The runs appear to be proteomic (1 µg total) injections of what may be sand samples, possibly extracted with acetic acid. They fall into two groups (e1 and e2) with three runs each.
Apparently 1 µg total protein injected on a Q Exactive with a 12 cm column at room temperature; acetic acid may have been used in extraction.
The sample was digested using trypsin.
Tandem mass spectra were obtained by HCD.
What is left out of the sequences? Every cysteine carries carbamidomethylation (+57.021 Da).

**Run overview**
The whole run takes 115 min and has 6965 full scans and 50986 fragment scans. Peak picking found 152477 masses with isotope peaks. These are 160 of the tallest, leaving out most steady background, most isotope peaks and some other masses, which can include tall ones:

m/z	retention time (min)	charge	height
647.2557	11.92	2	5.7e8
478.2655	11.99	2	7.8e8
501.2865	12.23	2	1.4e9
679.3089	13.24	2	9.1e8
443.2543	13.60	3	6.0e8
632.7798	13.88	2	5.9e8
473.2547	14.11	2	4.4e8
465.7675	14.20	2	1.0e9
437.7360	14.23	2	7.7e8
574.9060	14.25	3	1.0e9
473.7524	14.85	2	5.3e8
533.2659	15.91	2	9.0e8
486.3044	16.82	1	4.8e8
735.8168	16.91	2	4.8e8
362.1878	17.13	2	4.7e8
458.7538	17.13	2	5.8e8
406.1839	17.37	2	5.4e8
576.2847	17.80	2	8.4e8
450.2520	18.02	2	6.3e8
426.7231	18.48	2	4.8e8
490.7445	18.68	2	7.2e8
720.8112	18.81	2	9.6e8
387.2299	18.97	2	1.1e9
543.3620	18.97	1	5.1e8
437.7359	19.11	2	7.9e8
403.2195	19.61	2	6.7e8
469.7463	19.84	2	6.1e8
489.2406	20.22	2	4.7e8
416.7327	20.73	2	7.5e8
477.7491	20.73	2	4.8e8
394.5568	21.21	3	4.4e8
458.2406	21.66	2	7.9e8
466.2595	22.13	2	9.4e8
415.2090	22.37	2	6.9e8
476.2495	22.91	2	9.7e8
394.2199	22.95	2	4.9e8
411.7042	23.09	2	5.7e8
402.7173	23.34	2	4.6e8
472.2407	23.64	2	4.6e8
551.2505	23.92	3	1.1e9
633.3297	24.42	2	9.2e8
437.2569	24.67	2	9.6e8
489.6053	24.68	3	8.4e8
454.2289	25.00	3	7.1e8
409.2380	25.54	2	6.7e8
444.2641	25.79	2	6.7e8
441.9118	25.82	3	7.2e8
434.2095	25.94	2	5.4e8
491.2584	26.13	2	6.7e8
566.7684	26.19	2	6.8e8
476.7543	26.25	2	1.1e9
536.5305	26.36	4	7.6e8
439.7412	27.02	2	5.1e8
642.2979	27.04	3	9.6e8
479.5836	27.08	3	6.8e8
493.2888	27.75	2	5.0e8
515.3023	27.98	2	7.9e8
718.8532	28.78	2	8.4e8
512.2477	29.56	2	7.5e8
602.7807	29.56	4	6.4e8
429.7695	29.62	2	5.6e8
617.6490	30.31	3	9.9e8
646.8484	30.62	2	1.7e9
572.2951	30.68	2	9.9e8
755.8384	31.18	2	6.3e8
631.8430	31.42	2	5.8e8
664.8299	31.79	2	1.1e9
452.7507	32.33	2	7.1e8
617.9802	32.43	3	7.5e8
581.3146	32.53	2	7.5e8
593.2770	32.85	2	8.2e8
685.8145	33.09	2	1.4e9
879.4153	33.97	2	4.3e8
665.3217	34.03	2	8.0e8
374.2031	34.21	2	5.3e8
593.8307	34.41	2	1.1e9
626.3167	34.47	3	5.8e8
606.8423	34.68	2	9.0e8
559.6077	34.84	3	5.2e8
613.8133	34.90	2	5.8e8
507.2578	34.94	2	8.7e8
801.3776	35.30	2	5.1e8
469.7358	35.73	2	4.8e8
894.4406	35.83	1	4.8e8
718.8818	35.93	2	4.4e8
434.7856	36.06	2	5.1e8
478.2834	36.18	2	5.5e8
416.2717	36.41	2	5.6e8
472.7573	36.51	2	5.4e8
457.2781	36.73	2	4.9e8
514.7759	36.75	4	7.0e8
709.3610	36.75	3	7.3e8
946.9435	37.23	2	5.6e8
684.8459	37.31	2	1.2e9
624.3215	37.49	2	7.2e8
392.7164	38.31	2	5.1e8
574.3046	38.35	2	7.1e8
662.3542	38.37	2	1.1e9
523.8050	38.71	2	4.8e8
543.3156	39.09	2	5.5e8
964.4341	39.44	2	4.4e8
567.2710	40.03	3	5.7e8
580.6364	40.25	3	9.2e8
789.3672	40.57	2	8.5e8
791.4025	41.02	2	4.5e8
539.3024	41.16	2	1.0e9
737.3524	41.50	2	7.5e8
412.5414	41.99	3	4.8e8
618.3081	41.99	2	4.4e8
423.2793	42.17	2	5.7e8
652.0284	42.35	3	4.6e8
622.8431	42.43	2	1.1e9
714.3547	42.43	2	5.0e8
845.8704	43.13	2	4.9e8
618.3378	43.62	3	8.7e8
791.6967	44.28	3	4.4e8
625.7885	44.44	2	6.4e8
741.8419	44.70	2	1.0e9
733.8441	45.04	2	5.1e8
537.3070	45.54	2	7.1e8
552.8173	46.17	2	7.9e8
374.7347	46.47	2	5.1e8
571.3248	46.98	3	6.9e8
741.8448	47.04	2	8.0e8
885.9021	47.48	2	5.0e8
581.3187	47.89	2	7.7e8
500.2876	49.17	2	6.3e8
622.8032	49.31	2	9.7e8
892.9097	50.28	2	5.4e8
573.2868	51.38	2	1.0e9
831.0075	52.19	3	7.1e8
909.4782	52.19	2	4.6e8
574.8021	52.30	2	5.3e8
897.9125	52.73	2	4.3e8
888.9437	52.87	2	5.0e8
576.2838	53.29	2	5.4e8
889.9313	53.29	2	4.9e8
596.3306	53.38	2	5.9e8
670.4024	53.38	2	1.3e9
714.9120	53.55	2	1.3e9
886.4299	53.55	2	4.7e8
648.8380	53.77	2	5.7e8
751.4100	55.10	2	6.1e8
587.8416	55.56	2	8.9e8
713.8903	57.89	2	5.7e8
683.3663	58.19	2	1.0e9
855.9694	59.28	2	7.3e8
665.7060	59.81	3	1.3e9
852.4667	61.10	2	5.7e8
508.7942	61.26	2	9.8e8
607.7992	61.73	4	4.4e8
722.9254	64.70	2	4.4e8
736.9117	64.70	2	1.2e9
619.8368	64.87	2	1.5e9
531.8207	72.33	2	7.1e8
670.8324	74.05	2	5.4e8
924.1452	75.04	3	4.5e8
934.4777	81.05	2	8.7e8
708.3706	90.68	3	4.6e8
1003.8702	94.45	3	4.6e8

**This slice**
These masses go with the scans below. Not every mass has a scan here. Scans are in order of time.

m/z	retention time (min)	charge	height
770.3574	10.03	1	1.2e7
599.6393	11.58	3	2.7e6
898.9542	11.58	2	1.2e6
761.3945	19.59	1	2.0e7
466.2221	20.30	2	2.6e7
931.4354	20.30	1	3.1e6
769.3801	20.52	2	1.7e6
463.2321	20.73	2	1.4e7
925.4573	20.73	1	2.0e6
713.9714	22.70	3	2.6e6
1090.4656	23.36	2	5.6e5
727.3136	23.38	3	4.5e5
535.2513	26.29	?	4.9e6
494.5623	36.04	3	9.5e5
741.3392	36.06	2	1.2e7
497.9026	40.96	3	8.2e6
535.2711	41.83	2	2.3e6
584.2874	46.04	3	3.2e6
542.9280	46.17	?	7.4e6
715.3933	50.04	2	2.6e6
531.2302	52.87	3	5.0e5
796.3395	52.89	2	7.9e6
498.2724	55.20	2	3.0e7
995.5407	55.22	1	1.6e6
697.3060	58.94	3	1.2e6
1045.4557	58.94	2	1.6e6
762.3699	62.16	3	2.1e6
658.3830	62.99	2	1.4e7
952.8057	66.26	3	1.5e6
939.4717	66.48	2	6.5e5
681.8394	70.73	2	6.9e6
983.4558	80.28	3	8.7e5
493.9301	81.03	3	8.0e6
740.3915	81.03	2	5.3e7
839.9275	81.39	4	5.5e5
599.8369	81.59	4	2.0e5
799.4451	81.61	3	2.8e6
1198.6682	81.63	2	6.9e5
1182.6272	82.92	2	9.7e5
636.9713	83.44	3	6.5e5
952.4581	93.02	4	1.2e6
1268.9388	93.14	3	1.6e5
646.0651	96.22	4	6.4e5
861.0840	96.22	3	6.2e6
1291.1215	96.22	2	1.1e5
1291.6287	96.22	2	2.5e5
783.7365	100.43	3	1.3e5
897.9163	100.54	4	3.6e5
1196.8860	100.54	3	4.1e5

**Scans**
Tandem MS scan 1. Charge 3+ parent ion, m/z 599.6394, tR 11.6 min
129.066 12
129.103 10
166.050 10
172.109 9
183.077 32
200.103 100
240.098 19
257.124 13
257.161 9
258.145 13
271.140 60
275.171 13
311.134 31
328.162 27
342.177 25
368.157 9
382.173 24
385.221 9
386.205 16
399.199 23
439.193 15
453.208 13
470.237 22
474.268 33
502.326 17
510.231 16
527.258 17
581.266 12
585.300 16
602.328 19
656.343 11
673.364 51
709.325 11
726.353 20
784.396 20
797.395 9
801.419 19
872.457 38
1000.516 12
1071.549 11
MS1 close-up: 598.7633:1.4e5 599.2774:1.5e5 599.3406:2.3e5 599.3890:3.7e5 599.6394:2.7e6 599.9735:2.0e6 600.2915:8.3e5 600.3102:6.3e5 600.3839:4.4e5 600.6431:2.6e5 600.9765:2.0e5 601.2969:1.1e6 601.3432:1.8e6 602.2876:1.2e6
Ion assignments:
y1-H2O 129.103
a2 172.109
b2-NH3 183.077
b2 200.103
int(QQ) 257.124
y2-H2O 257.161
y2-NH3 258.145
b3 271.140
y2 275.171
int(AQQ) 328.162
b4 342.177
y3-H2O 385.221
y3-NH3 386.205
int(QAAQ) 399.199
b5-NH3 453.208
b5 470.237
y4 474.268
b6-NH3 581.266
y5-NH3 585.300
y5 602.328
y6-NH3 656.343
y6 673.364
b7-NH3 709.325
b7 726.353
y7-NH3 784.396
b8 797.395
y7 801.419
y8 872.457
y9 1000.516
y10 1071.549
Assignment: AQAAQQQAQAQAQAQQK
Certainty: 0.99

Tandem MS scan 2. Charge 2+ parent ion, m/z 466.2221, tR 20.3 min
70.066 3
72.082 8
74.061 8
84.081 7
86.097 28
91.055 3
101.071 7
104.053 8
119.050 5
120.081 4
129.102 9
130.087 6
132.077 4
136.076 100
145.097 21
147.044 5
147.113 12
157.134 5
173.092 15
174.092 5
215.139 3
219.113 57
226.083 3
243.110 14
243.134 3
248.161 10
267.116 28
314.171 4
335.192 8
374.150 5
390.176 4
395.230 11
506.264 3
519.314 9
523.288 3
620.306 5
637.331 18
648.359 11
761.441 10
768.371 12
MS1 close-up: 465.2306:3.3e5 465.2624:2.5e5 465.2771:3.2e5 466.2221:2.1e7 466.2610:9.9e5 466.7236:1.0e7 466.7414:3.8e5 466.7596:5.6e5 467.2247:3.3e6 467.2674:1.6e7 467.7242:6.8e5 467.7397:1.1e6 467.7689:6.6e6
Ion assignments:
imm. T 74.061
imm. K-NH3 84.081
imm. Q 101.071
imm. M 104.053
imm. F 120.081
y1-H2O 129.102
y1-NH3 130.087
imm. Y 136.076
y1 147.113
int(NQ) 243.110
y2 248.161
a2 267.116
int(MNQ) 374.150
int(NQF) 390.176
y3 395.230
y4-NH3 506.264
y4 523.288
y5-NH3 620.306
y5 637.331
y6 768.371
Assignment: YMNQFTK
Certainty: 0.99

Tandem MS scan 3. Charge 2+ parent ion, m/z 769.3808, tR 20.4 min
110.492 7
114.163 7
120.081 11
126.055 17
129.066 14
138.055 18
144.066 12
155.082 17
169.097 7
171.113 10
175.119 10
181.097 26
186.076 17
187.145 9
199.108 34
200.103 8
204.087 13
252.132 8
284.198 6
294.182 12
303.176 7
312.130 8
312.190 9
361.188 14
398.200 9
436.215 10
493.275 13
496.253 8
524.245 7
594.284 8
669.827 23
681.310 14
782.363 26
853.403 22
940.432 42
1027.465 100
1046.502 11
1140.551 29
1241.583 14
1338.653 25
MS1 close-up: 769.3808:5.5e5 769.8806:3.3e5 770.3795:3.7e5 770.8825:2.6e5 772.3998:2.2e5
Ion assignments:
b2 129.066
int(AP) 169.097
int(PT-CO) 171.113
y1 175.119
int(PT-H2O) 181.097
int(PT) 199.108
b3 200.103
int(PTI-H2O) 294.182
int(PTI) 312.190
b5 398.200
y4 436.215
b6-H2O 493.275
y6 594.284
y14²⁺ 669.827
y7 681.310
y8 782.363
y9 853.403
y10 940.432
y11 1027.465
y12 1140.551
y13 1241.583
y14 1338.653
Assignment: GAAPTISSATSSASSSR
Certainty: 0.99

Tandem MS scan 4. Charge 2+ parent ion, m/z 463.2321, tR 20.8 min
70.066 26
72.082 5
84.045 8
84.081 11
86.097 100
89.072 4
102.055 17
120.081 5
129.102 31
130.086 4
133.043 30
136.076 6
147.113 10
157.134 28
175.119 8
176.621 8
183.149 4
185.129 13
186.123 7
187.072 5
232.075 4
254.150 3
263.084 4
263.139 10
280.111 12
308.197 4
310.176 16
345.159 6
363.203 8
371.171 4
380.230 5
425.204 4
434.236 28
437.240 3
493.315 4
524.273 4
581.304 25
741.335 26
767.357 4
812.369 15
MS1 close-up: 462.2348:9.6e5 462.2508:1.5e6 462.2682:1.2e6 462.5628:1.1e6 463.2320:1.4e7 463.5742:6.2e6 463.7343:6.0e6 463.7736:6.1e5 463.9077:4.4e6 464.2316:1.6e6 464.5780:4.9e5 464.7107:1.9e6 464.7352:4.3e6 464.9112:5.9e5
Ion assignments:
imm. L/I 86.097
imm. F 120.081
imm. C(cam) 133.043
a2 157.134
y1 175.119
b2 185.129
int(AC) 232.075
b3 345.159
y6²⁺ 371.171
y4 434.236
y5 581.304
y6 741.335
y7 812.369
Assignment: LACFGTTR
Certainty: 0.99
Probably mixed in: GKPPIEGGEVDYK, charge 3, m/z 463.57; its peaks: y1 147.113, b2 186.123, y2 310.176, b4 380.230, y3 425.204, b5 493.315, y4 524.273, y7 767.357

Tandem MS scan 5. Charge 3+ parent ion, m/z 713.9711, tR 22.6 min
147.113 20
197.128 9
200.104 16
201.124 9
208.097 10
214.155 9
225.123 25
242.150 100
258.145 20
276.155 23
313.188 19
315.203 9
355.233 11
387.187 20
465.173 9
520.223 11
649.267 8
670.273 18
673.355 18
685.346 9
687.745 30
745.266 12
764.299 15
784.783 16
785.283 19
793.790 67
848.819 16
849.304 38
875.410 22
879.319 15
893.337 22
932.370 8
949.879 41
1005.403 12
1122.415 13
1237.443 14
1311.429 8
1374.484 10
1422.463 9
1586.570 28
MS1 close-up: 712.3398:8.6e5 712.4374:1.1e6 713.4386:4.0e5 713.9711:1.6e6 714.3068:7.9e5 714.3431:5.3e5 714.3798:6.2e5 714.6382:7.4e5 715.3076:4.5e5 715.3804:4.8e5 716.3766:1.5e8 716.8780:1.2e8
Ion assignments:
y1 147.113
int(AQ) 200.104
a2 214.155
b2-NH3 225.123
b2 242.150
y2-H2O 258.145
y2 276.155
int(QLA) 313.188
b3 355.233
y3-H2O 387.187
int(PDHD) 465.173
y4 520.223
y5 649.267
y11²⁺ 687.745
y12²⁺ 745.266
y6 764.299
y13-H2O²⁺ 784.783
y13-NH3²⁺ 785.283
y13²⁺ 793.790
y14-H2O²⁺ 848.819
y14-NH3²⁺ 849.304
y7 879.319
y15²⁺ 893.337
y16²⁺ 949.879
y17-NH3²⁺ 1005.403
y9 1122.415
y10 1237.443
y11 1374.484
y13 1586.570
Assignment: LQLAQPDHDNEDDEDEEK
Certainty: 0.99

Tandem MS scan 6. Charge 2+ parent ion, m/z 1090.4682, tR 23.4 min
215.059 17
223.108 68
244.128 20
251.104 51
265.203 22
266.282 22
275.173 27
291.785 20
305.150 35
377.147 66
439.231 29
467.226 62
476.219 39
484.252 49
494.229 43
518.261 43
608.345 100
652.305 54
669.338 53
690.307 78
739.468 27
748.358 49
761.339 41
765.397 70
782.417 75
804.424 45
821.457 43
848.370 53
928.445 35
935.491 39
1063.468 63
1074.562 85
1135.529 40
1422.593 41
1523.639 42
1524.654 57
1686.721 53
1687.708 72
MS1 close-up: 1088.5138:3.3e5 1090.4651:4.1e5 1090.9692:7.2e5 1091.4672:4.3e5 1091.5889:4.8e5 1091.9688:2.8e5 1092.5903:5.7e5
Ion assignments:
a2 223.108
int(SGV) 244.128
b2 251.104
y2 275.173
b4-H2O 377.147
b5-H2O 476.219
b5 494.229
y4 518.261
y6 690.307
y7 761.339
y8 848.370
y10 1063.468
y13 1422.593
y14 1523.639
y14 isotope 1524.654
y15 1686.721
Assignment: SYSGVYTCQATNSAGDNEQK
Certainty: 0.99

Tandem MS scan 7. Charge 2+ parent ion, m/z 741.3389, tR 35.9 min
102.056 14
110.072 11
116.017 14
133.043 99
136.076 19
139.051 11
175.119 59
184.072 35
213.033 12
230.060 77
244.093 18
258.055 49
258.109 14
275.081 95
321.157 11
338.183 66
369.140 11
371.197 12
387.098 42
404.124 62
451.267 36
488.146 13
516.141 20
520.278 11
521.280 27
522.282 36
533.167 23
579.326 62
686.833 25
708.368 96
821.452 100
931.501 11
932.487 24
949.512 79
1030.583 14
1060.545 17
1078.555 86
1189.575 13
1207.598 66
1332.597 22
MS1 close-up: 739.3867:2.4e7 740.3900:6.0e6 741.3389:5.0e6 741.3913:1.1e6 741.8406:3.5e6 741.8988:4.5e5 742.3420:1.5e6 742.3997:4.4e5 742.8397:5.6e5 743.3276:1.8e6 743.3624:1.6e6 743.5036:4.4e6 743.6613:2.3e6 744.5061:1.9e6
Ion assignments:
imm. E 102.056
a1 133.043
imm. Y 136.076
y1 175.119
int(NE) 244.093
b2-NH3 258.055
int(EQ) 258.109
b2 275.081
y2-NH3 321.157
y2 338.183
b3-NH3 387.098
b3 404.124
y3 451.267
b4-NH3 516.141
b4 533.167
y4 579.326
y5 708.368
y6 821.452
y7-H2O 931.501
y7-NH3 932.487
y7 949.512
y8-H2O 1060.545
y8 1078.555
y9-H2O 1189.575
y9 1207.598
Assignment: CNEEQLEQIYR
Certainty: 0.99

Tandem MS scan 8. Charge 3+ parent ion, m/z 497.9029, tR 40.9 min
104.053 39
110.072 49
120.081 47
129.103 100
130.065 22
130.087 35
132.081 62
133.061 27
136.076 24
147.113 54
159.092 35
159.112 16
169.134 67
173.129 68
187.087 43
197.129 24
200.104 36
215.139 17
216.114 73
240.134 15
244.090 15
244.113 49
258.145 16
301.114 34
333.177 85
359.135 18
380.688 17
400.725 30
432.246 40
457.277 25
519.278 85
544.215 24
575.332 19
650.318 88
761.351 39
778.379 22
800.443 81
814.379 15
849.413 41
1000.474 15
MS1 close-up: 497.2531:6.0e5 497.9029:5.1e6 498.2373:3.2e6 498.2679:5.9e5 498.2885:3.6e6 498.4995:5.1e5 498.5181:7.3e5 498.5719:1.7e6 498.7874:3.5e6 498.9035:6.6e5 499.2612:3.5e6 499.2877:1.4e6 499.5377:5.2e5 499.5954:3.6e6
Ion assignments:
imm. M 104.053
y1-H2O 129.103
y1-NH3 130.087
y1 147.113
imm. W 159.092
int(AQ) 200.104
a2 216.114
y2-H2O 258.145
int(DQG) 301.114
y3 333.177
b3 359.135
y7-H2O²⁺ 380.688
y4 432.246
y5 519.278
b5 544.215
y6 650.318
y7-NH3 761.351
y7 778.379
y8 849.413
Assignment: GWDQGVAQMSVGEK
Certainty: 0.99

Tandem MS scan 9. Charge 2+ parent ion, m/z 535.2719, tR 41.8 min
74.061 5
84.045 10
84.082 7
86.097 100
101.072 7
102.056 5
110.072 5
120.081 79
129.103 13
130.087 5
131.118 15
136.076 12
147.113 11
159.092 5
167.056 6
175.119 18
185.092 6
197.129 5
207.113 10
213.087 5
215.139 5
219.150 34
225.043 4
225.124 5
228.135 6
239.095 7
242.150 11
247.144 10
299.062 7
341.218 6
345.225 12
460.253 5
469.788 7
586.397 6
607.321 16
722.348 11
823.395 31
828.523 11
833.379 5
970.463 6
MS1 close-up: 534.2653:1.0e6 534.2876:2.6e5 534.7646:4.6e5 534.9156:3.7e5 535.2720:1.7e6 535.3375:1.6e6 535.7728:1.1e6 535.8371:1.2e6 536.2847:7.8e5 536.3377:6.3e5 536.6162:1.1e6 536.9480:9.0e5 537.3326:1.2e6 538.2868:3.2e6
Ion assignments:
imm. T 74.061
imm. F 120.081
y1 175.119
a2 219.150
b2 247.144
y3 345.225
y4 460.253
y5 607.321
y6 722.348
y7 823.395
y8 970.463
Assignment: VFTDFDAVR
Certainty: 0.99

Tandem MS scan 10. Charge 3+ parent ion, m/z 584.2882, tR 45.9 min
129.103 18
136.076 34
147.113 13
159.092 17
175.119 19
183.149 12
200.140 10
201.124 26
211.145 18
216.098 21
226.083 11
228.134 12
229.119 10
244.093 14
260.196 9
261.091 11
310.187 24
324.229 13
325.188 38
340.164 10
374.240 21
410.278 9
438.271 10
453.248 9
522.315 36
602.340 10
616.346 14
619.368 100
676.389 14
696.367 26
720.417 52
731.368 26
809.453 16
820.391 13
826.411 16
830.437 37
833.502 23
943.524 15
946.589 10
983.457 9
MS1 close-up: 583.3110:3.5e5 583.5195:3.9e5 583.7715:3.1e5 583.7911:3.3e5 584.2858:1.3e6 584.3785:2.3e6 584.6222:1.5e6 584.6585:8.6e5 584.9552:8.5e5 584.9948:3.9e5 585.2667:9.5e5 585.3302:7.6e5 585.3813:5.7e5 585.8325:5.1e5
Ion assignments:
y1 175.119
a2 216.098
b2-H2O 226.083
b2 244.093
y5²⁺ 310.187
y4 522.315
y5-NH3 602.340
y5 619.368
y6 720.417
y7 833.502
y8 946.589
Assignment: NEEGDMELITPPLHR
Certainty: 0.99

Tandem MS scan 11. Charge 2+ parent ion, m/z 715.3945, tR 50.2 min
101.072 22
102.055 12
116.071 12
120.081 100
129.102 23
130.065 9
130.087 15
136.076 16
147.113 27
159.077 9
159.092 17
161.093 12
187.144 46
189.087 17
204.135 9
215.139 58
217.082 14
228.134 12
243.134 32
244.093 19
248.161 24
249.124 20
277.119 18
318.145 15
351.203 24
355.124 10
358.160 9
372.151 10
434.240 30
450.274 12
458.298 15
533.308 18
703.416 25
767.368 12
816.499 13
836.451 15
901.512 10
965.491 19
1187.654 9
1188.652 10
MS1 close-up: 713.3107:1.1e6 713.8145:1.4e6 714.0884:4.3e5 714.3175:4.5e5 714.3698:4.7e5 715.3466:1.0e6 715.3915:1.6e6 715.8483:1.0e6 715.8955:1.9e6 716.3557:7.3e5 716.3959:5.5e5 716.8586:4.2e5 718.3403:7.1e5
Ion assignments:
imm. Q 101.072
imm. E 102.055
y1-H2O 129.102
y1-NH3 130.087
y1 147.113
imm. W 159.092
a2 215.139
b2 243.134
y2 248.161
b3 358.160
int(DQQ) 372.151
y3 434.240
y4 533.308
y6 703.416
y7 816.499
Assignment: IEDQQLGIVWTK
Certainty: 0.90
Probably mixed in: STFEESDALVGFK, charge 2, m/z 715.35; its peaks: b2 189.087, y3 351.203, y4 450.274, y8 836.451, y9 965.491

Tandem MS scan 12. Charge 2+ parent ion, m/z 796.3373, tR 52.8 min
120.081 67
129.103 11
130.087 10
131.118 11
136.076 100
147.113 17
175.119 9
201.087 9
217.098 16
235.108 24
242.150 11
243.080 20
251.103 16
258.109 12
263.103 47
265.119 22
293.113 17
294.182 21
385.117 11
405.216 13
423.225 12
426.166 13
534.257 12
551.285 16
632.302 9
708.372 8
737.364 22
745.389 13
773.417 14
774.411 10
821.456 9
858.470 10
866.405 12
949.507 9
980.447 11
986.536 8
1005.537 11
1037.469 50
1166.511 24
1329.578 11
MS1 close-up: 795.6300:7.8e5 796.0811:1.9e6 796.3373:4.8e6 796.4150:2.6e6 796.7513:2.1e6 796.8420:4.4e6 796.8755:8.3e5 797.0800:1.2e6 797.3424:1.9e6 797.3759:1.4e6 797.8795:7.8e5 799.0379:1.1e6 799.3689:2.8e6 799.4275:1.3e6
Ion assignments:
imm. F 120.081
y1-H2O 129.103
y1-NH3 130.087
imm. Y 136.076
y1 147.113
a2 235.108
int(QE) 258.109
b2 263.103
int(YE-CO) 265.119
int(YE) 293.113
y2 294.182
y3-H2O 405.216
y3 423.225
b3 426.166
y4-NH3 534.257
y4 551.285
y5 737.364
y6 866.405
y7 980.447
y8 1037.469
y9 1166.511
y10 1329.578
Assignment: FDYEGNEWQEFK
Certainty: 0.99
Probably mixed in: AEEEEFLLDNVER, charge 2, m/z 796.88; its peaks: y1 175.119, b2 201.087, y5 632.302, y6 745.389, y7 858.470, y8 1005.537

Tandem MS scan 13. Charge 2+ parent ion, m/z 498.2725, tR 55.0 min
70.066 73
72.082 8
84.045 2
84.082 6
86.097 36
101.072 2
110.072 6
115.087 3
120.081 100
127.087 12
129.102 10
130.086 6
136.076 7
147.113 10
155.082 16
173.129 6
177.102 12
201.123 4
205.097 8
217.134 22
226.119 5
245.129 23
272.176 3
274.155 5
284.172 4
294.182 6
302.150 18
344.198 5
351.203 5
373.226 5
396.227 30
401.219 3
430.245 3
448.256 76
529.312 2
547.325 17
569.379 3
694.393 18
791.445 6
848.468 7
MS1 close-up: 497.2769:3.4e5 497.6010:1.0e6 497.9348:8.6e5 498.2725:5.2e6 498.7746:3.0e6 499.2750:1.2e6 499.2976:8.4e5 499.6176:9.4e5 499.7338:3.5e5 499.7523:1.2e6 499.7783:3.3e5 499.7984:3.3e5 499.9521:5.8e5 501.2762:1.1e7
Ion assignments:
imm. P 70.066
imm. V 72.082
imm. K-NH3 84.082
imm. F 120.081
int(GP-CO) 127.087
y1-H2O 129.102
y1-NH3 130.086
y1 147.113
int(GP) 155.082
a2 177.102
b2 205.097
int(PF-CO) 217.134
int(PF) 245.129
a3 274.155
y2 294.182
b3 302.150
int(PFV) 344.198
y3 351.203
y7²⁺ 396.227
int(GPFV) 401.219
y4-H2O 430.245
y4 448.256
y5 547.325
y6 694.393
y7 791.445
y8 848.468
Assignment: FGPFVPGFK
Certainty: 0.99

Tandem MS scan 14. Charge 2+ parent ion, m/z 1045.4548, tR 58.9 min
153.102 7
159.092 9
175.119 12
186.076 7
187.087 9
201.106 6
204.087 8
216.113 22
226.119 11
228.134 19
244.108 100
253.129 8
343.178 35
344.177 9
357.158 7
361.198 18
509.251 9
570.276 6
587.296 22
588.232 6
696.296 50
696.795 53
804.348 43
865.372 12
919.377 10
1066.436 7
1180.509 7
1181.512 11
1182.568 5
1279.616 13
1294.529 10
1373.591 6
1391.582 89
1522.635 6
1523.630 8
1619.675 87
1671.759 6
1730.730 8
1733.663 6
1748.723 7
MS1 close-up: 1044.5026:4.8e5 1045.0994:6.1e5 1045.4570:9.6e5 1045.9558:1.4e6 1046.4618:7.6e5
Ion assignments:
imm. W 159.092
y1 175.119
a2 216.113
int(QP) 226.119
int(VQ) 228.134
b2 244.108
b3 343.178
y2-NH3 344.177
int(QPM) 357.158
y2 361.198
y4 587.296
y12²⁺ 696.296
y12²⁺ isotope 696.795
y6 804.348
y15-H2O²⁺ 865.372
y7 919.377
y8 1066.436
y11 1294.529
y12 1391.582
y13 1522.635
y13 isotope 1523.630
y14 1619.675
Assignment: GWVQPMPGGNFDGCPEWR
Certainty: 0.99

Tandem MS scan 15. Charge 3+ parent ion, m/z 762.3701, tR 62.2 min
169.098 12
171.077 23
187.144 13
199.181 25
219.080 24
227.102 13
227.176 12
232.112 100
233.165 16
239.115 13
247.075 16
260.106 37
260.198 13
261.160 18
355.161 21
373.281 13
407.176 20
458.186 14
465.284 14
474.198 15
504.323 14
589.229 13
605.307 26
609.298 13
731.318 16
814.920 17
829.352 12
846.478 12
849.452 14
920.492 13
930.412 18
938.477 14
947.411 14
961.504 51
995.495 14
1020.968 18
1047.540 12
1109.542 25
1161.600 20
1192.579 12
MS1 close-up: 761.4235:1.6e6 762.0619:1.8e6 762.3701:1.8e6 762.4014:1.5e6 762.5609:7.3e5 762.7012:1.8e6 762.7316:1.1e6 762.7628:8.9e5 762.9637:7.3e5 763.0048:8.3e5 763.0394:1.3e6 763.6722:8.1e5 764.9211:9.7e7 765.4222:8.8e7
Ion assignments:
a2 232.112
b2 260.106
int(PEQ) 355.161
b3 407.176
y5 605.307
y14²⁺ 814.920
y9 1047.540
y10 1161.600
Assignment: CVFYSPEQLNSEIISHYAK
Certainty: 0.90

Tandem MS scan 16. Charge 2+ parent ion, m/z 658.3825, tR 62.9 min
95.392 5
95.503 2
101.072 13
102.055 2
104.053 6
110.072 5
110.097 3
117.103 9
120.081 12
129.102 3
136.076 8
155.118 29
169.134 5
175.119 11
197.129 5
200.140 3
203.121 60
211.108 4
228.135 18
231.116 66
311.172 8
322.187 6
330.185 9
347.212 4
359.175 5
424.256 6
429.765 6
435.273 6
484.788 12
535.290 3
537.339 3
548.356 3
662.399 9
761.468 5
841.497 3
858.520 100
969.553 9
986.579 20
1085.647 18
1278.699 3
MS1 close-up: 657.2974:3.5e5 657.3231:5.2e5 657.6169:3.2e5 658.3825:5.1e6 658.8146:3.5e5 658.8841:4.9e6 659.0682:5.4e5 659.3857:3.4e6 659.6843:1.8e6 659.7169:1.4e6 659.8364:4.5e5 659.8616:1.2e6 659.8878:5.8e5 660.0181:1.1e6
Ion assignments:
imm. Q 101.072
imm. M 104.053
imm. F 120.081
int(PV-CO) 169.134
y1 175.119
int(PV) 197.129
int(VQ-CO) 200.140
a2 203.121
int(VQ) 228.135
b2 231.116
int(PVN) 311.172
y2 322.187
b3 330.185
int(MVQ) 359.175
int(VQPV) 424.256
y7²⁺ 429.765
y3 435.273
int(PVNLI) 537.339
y4 548.356
y5 662.399
y6 761.468
y7-NH3 841.497
y7 858.520
y8-NH3 969.553
y8 986.579
y9 1085.647
Assignment: VMVQPVNLIFR
Certainty: 0.99

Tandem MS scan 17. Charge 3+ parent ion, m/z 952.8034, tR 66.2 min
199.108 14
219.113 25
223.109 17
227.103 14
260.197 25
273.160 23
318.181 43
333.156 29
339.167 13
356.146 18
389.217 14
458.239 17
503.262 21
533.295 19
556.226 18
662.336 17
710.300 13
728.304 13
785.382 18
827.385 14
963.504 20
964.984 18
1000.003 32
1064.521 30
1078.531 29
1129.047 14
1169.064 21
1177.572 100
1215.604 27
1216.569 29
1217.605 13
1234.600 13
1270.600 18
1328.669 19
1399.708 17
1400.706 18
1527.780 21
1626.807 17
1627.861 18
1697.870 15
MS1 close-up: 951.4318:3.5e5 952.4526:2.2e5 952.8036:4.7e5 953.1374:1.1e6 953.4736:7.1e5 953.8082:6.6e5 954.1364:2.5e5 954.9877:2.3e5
Ion assignments:
int(PE-CO) 199.108
int(AF) 219.113
int(PE) 227.103
y2 260.197
b3 318.181
int(FAN) 333.156
int(PEE) 356.146
b4 389.217
b5 503.262
y5 533.295
int(PEEAE) 556.226
y6 662.336
y9 963.504
y19²⁺ 1000.003
y20²⁺ 1064.521
y10 1078.531
y21²⁺ 1129.047
y22-NH3²⁺ 1169.064
y22²⁺ 1177.572
y23²⁺ 1234.600
y12 1328.669
y13 1399.708
y13 isotope 1400.706
y14 1527.780
y16 1697.870
Assignment: VAFANPEEAETAVQALHDSTIEGTDLK
Certainty: 0.99

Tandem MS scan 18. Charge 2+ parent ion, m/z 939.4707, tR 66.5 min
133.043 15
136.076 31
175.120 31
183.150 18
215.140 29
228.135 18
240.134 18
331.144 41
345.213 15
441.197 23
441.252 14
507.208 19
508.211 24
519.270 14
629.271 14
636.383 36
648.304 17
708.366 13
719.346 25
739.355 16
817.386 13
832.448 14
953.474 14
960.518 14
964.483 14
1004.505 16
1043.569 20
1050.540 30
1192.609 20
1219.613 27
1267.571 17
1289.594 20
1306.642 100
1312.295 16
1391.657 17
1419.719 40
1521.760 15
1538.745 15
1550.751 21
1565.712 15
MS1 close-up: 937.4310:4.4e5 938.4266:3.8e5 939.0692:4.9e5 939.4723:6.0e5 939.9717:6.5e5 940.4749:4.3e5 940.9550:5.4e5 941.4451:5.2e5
Ion assignments:
y1 175.120
a2 215.140
b4-H2O 441.197
y6 708.366
y8 964.483
y10 1192.609
y11-NH3 1289.594
y11 1306.642
y12 1419.719
b14-H2O 1538.745
Assignment: LEDTINDLQQSVEAFR
Certainty: 0.90

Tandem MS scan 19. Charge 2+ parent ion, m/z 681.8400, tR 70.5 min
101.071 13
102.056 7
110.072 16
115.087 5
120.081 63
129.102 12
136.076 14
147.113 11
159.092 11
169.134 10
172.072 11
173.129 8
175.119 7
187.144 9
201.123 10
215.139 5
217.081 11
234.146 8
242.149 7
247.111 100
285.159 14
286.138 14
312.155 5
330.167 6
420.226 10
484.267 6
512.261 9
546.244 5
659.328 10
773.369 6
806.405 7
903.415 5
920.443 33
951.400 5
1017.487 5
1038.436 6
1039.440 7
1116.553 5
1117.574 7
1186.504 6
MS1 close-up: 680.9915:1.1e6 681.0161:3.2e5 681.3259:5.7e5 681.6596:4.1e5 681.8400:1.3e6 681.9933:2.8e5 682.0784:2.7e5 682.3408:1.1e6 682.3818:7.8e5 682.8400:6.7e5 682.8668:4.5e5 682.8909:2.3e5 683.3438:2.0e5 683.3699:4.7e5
Ion assignments: no ion series assigned
Assignment: not identified

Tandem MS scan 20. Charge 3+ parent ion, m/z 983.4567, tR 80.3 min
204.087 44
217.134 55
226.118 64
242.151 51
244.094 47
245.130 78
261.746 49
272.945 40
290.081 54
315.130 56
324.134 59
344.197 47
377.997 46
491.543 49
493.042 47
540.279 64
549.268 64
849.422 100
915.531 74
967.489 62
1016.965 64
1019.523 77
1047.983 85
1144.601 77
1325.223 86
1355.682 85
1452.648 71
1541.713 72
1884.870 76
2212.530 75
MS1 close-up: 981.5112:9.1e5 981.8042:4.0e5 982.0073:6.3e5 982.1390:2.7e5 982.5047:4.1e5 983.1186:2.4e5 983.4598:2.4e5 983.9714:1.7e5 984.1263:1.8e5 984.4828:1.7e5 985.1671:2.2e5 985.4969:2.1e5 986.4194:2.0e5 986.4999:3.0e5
Ion assignments: no ion series assigned
Assignment: none found

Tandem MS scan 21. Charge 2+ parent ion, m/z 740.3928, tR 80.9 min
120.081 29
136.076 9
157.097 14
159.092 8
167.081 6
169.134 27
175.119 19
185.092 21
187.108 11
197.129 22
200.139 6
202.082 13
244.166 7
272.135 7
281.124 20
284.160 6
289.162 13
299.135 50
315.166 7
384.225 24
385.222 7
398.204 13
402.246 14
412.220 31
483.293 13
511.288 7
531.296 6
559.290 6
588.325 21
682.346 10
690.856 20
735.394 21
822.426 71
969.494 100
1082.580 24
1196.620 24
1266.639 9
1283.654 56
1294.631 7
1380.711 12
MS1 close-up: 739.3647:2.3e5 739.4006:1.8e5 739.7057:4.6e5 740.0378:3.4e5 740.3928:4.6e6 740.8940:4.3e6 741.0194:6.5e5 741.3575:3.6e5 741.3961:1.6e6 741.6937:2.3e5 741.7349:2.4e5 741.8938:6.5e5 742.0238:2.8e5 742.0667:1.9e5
Ion assignments:
imm. F 120.081
int(PS-CO) 157.097
imm. W 159.092
int(PS-H2O) 167.081
a2 169.134
y1 175.119
int(PS) 185.092
b2 197.129
int(SN) 202.082
y2-NH3 272.135
int(PSN-H2O) 281.124
b3 284.160
y2 289.162
int(PSN) 299.135
int(SNL) 315.166
y3-NH3 385.222
b4 398.204
y3 402.246
int(PSNL) 412.220
a5 483.293
b5 511.288
int(PSNLF) 559.290
y4 588.325
y11-NH3²⁺ 682.346
y11²⁺ 690.856
y5 735.394
y6 822.426
y7 969.494
y8 1082.580
y9 1196.620
y10 1283.654
y11 1380.711
Assignment: VPSNLFSFWLNR
Certainty: 0.99

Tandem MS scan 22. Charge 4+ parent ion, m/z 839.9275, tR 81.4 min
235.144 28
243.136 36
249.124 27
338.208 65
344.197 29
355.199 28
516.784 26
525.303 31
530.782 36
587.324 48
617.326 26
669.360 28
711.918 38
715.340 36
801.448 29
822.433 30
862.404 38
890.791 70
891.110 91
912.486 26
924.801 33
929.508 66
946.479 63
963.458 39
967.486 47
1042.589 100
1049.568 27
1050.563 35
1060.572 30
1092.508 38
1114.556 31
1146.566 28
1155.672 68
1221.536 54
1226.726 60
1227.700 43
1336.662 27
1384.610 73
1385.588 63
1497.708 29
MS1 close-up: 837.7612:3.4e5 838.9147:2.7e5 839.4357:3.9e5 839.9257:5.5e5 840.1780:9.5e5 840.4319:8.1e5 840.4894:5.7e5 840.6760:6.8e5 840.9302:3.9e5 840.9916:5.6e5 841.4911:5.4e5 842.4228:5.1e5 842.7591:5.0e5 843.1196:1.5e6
Ion assignments:
b3 338.208
b6-H2O 669.360
y6 715.340
y7 862.404
y23³⁺ 890.791
y8 963.458
y9 1092.508
y10 1221.536
y11 1384.610
y12 1497.708
Assignment: [-17.0265]-QLLFTTPNLNQHISGVILYEETFHQSTDK
Certainty: 0.90
Probably mixed in: IGSPVALLQALEAQAAK, charge 2, m/z 840.49; its peaks: b4 355.199, b6 525.303, y6 617.326, y8 801.448, y9 929.508, y10 1042.589, y11 1155.672

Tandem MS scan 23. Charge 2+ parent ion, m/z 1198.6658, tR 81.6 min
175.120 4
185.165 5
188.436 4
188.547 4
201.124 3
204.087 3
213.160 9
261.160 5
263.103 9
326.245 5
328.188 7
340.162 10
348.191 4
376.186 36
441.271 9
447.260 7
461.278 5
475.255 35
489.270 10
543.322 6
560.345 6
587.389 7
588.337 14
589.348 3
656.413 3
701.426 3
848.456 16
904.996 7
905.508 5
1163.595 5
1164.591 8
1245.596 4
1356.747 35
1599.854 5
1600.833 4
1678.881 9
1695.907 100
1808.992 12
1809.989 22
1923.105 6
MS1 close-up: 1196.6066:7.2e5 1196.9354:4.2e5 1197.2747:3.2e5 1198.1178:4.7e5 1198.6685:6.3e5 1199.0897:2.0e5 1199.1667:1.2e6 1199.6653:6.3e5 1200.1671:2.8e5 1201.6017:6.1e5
Ion assignments:
y1 175.120
int(IV-CO) 185.165
int(SL) 201.124
int(IV) 213.160
b2 263.103
int(IVI) 326.245
int(DIV) 328.188
int(PGGQ) 340.162
a3 348.191
b3 376.186
int(DIVI) 441.271
a4 447.260
b4 475.255
a5 560.345
y5 587.389
b5 588.337
b6 701.426
y17²⁺ 848.456
y18²⁺ 904.996
y13 1356.747
y17-NH3 1678.881
y17 1695.907
y18 1808.992
y18 isotope 1809.989
Assignment: FDIVILPGGQPGSNTLAESLLVR
Certainty: 0.90

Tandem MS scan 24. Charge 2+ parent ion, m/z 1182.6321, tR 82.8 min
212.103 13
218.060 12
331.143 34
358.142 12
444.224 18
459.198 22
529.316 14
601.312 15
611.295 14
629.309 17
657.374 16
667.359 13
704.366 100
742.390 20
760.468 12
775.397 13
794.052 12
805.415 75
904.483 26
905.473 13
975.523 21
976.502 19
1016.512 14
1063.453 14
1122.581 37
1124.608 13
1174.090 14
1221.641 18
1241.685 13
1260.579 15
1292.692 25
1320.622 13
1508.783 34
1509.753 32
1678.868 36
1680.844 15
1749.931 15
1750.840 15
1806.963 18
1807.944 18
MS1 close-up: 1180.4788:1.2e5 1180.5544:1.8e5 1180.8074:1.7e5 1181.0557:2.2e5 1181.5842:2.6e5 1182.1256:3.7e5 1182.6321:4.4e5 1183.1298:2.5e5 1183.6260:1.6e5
Ion assignments:
int(CG) 218.060
int(LCG) 331.143
int(PME) 358.142
b4 444.224
b7-H2O 667.359
y6 704.366
b8 742.390
y7 805.415
y8 904.483
y9 975.523
y10 1122.581
y11 1221.641
y12 1292.692
y14 1508.783
y16 1678.868
y17 1749.931
y18 1806.963
Assignment: LLCGLGAGLSEAVFAVTPMETVK at M+1
Certainty: 0.99

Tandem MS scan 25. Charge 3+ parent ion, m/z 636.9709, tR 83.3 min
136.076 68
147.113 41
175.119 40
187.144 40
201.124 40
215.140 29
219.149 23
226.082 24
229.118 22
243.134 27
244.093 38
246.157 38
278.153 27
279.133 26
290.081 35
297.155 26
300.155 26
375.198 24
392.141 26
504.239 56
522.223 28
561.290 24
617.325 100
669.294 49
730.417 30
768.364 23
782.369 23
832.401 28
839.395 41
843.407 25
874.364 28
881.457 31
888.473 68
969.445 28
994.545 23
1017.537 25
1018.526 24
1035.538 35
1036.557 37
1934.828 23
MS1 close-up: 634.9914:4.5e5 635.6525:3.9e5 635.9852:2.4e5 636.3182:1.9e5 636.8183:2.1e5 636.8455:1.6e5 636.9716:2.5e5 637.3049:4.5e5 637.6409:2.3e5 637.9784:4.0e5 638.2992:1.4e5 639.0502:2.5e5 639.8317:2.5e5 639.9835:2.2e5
Ion assignments:
y1 175.119
int(TL-CO) 187.144
int(VE-CO) 201.124
int(TL) 215.140
b2-H2O 226.082
int(VE) 229.118
int(EI) 243.134
b2 244.093
y2 246.157
int(EC) 290.081
y5-H2O²⁺ 300.155
y3 375.198
y4 504.239
y5 617.325
y6 730.417
b7 874.364
y8 888.473
y9-H2O 1017.537
y9-NH3 1018.526
y9 1035.538
Assignment: ENVECEIFGTLLEEAR
Certainty: 0.99

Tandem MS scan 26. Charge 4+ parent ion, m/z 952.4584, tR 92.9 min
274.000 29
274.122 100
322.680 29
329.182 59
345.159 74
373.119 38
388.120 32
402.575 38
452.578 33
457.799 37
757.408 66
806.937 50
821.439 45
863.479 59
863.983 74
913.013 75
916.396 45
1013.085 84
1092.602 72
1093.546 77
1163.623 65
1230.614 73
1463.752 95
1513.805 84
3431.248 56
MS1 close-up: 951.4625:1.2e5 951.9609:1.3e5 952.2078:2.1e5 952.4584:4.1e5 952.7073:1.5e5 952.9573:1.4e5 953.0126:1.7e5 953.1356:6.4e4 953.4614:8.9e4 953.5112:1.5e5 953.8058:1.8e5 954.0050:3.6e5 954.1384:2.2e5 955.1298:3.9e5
Ion assignments:
b2 274.122
b3 345.159
int(PDC) 373.119
y14²⁺ 757.408
y15²⁺ 806.937
y7 821.439
y16²⁺ 863.479
y16²⁺ isotope 863.983
y17²⁺ 913.013
y10 1093.546
y11 1230.614
y14 1513.805
Assignment: CLAPDCQMGGLGCDNMTVVLVGLLHGQSPDTLFTK at M+2
Certainty: 0.85

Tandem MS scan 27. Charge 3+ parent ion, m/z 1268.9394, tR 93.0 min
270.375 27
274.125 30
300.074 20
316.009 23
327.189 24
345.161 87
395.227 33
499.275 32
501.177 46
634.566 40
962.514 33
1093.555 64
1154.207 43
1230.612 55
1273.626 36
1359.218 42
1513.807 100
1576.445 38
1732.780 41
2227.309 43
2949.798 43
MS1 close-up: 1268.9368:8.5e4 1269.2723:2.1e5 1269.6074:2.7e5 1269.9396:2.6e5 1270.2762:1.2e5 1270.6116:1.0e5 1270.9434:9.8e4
Ion assignments:
b2 274.125
b3 345.161
y3 395.227
int(PDCQ) 501.177
y10 1093.555
y11 1230.612
y14 1513.807
Assignment: CLAPDCQMGGLGCDNMTVVLVGLLHGQSPDTLFTK
Certainty: 0.60

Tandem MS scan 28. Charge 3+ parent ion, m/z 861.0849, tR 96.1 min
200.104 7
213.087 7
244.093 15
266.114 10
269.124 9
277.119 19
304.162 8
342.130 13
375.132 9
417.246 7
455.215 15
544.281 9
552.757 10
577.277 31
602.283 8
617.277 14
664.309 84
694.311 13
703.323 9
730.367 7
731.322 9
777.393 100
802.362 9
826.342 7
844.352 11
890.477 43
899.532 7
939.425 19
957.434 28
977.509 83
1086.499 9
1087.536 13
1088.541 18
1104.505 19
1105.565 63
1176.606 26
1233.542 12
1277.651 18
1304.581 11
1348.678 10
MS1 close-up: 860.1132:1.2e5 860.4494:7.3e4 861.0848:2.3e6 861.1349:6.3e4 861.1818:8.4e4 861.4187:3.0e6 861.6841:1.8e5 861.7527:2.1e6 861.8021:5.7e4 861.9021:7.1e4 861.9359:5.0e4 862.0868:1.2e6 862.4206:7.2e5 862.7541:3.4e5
Ion assignments:
int(AQ) 200.104
int(PD) 213.087
b2 244.093
int(FE) 277.119
y2 304.162
int(PDE) 342.130
b3 375.132
y3 417.246
int(PDEL) 455.215
y9-H2O²⁺ 544.281
b9²⁺ 552.757
y4 577.277
int(PDELF) 602.283
b10²⁺ 617.277
y5 664.309
b12-H2O²⁺ 694.311
b12²⁺ 703.323
y13-H2O²⁺ 730.367
int(PDELFE) 731.322
y6 777.393
b7-H2O 826.342
b7 844.352
y7 890.477
b8-H2O 939.425
b8 957.434
y8 977.509
b9-H2O 1086.499
y9-NH3 1088.541
b9 1104.505
y9 1105.565
y10 1176.606
b10 1233.542
y11 1277.651
b11 1304.581
y12 1348.678
Assignment: ENMKPDELFEATAQSILSCLER
Certainty: 0.99

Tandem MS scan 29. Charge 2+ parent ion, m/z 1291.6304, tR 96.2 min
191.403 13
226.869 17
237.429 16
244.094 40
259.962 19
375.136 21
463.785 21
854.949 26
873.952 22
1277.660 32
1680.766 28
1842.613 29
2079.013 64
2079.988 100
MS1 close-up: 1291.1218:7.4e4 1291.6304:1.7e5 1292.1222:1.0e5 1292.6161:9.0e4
Ion assignments:
b2 244.094
b3 375.136
y11 1277.660
y18 2079.013
Assignment: ENMKPDELFEATAQSILSCLER at M+1
Certainty: 0.60

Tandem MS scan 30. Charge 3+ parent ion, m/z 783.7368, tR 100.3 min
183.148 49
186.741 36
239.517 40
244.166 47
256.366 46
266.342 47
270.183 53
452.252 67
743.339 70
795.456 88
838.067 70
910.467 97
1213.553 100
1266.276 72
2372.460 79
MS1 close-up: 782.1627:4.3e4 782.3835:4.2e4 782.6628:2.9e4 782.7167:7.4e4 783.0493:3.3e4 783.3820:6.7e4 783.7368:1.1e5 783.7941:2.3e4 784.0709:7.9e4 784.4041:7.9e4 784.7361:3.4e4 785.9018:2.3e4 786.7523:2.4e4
Ion assignments:
y4 452.252
b6 743.339
y8 910.467
b10 1213.553
Assignment: KEPDSWIQNDLIDMVISFAK
Certainty: 0.90

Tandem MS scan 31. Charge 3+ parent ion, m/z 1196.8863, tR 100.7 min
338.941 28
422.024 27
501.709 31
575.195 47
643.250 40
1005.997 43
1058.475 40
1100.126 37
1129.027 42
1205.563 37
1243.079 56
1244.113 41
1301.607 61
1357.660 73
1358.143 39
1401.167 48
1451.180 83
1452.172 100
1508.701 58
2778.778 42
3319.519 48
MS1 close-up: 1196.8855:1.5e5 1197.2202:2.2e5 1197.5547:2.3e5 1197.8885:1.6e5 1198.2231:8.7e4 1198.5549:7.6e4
Ion assignments:
b5 575.195
y19²⁺ 1005.997
y21²⁺ 1129.027
y11 1205.563
y23²⁺ 1243.079
y27²⁺ 1451.180
Assignment: ENSDEITSLDEVMDAVGEHLQASVENLCEVGAK
Certainty: 0.60

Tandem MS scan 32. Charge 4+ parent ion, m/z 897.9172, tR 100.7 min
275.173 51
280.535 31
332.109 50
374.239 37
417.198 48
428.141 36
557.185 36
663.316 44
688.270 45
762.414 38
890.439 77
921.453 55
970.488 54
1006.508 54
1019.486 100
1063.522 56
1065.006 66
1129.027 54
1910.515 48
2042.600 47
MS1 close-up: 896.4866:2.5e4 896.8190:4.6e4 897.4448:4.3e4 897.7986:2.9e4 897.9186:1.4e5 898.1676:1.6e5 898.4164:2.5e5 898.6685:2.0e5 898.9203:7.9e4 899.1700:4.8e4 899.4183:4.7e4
Ion assignments:
y3 275.173
int(SDE) 332.109
y4 374.239
int(TSLD) 417.198
b4-H2O 428.141
b5-H2O 557.185
y6 663.316
b6 688.270
y8 890.439
y18²⁺ 970.488
y9 1019.486
y20²⁺ 1063.522
y21²⁺ 1129.027
Assignment: ENSDEITSLDEVMDAVGEHLQASVENLCEVGAK
Certainty: 0.90

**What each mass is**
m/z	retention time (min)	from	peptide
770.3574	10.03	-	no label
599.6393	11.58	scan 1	AQAAQQQAQAQAQAQQK
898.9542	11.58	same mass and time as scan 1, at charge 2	AQAAQQQAQAQAQAQQK
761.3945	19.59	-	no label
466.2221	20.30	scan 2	YMNQFTK
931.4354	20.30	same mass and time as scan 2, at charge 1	YMNQFTK
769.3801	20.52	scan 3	GAAPTISSATSSASSSR
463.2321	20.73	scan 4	LACFGTTR
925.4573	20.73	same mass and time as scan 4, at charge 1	LACFGTTR
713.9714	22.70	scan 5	LQLAQPDHDNEDDEDEEK
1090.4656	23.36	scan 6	SYSGVYTCQATNSAGDNEQK
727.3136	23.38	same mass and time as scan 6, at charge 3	SYSGVYTCQATNSAGDNEQK
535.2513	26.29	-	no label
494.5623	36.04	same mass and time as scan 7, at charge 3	CNEEQLEQIYR
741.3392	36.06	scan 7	CNEEQLEQIYR
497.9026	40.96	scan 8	GWDQGVAQMSVGEK
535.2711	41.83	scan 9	VFTDFDAVR
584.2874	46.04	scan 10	NEEGDMELITPPLHR
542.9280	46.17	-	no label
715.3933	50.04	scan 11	IEDQQLGIVWTK
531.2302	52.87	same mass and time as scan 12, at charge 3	FDYEGNEWQEFK
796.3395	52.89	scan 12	FDYEGNEWQEFK
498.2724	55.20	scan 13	FGPFVPGFK
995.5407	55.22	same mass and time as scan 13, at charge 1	FGPFVPGFK
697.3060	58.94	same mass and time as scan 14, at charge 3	GWVQPMPGGNFDGCPEWR
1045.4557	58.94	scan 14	GWVQPMPGGNFDGCPEWR
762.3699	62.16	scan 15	CVFYSPEQLNSEIISHYAK
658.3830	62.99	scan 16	VMVQPVNLIFR
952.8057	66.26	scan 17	VAFANPEEAETAVQALHDSTIEGTDLK
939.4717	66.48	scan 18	LEDTINDLQQSVEAFR
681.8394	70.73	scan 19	no label
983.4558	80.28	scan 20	no label
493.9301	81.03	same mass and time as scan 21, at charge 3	VPSNLFSFWLNR
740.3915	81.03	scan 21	VPSNLFSFWLNR
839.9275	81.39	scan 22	[-17.0265]-QLLFTTPNLNQHISGVILYEETFHQSTDK
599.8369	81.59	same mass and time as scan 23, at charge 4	FDIVILPGGQPGSNTLAESLLVR
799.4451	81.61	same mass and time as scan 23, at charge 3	FDIVILPGGQPGSNTLAESLLVR
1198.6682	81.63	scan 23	FDIVILPGGQPGSNTLAESLLVR
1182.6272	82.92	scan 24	LLCGLGAGLSEAVFAVTPMETVK at M+1
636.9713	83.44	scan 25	ENVECEIFGTLLEEAR
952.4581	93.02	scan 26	CLAPDCQMGGLGCDNMTVVLVGLLHGQSPDTLFTK at M+2
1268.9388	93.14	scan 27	CLAPDCQMGGLGCDNMTVVLVGLLHGQSPDTLFTK (uncertain)
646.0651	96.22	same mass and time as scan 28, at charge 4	ENMKPDELFEATAQSILSCLER
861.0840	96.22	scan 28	ENMKPDELFEATAQSILSCLER
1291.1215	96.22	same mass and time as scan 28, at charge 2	ENMKPDELFEATAQSILSCLER
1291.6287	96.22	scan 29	ENMKPDELFEATAQSILSCLER at M+1 (uncertain)
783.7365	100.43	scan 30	KEPDSWIQNDLIDMVISFAK
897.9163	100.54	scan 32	ENSDEITSLDEVMDAVGEHLQASVENLCEVGAK
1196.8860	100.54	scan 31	ENSDEITSLDEVMDAVGEHLQASVENLCEVGAK (uncertain)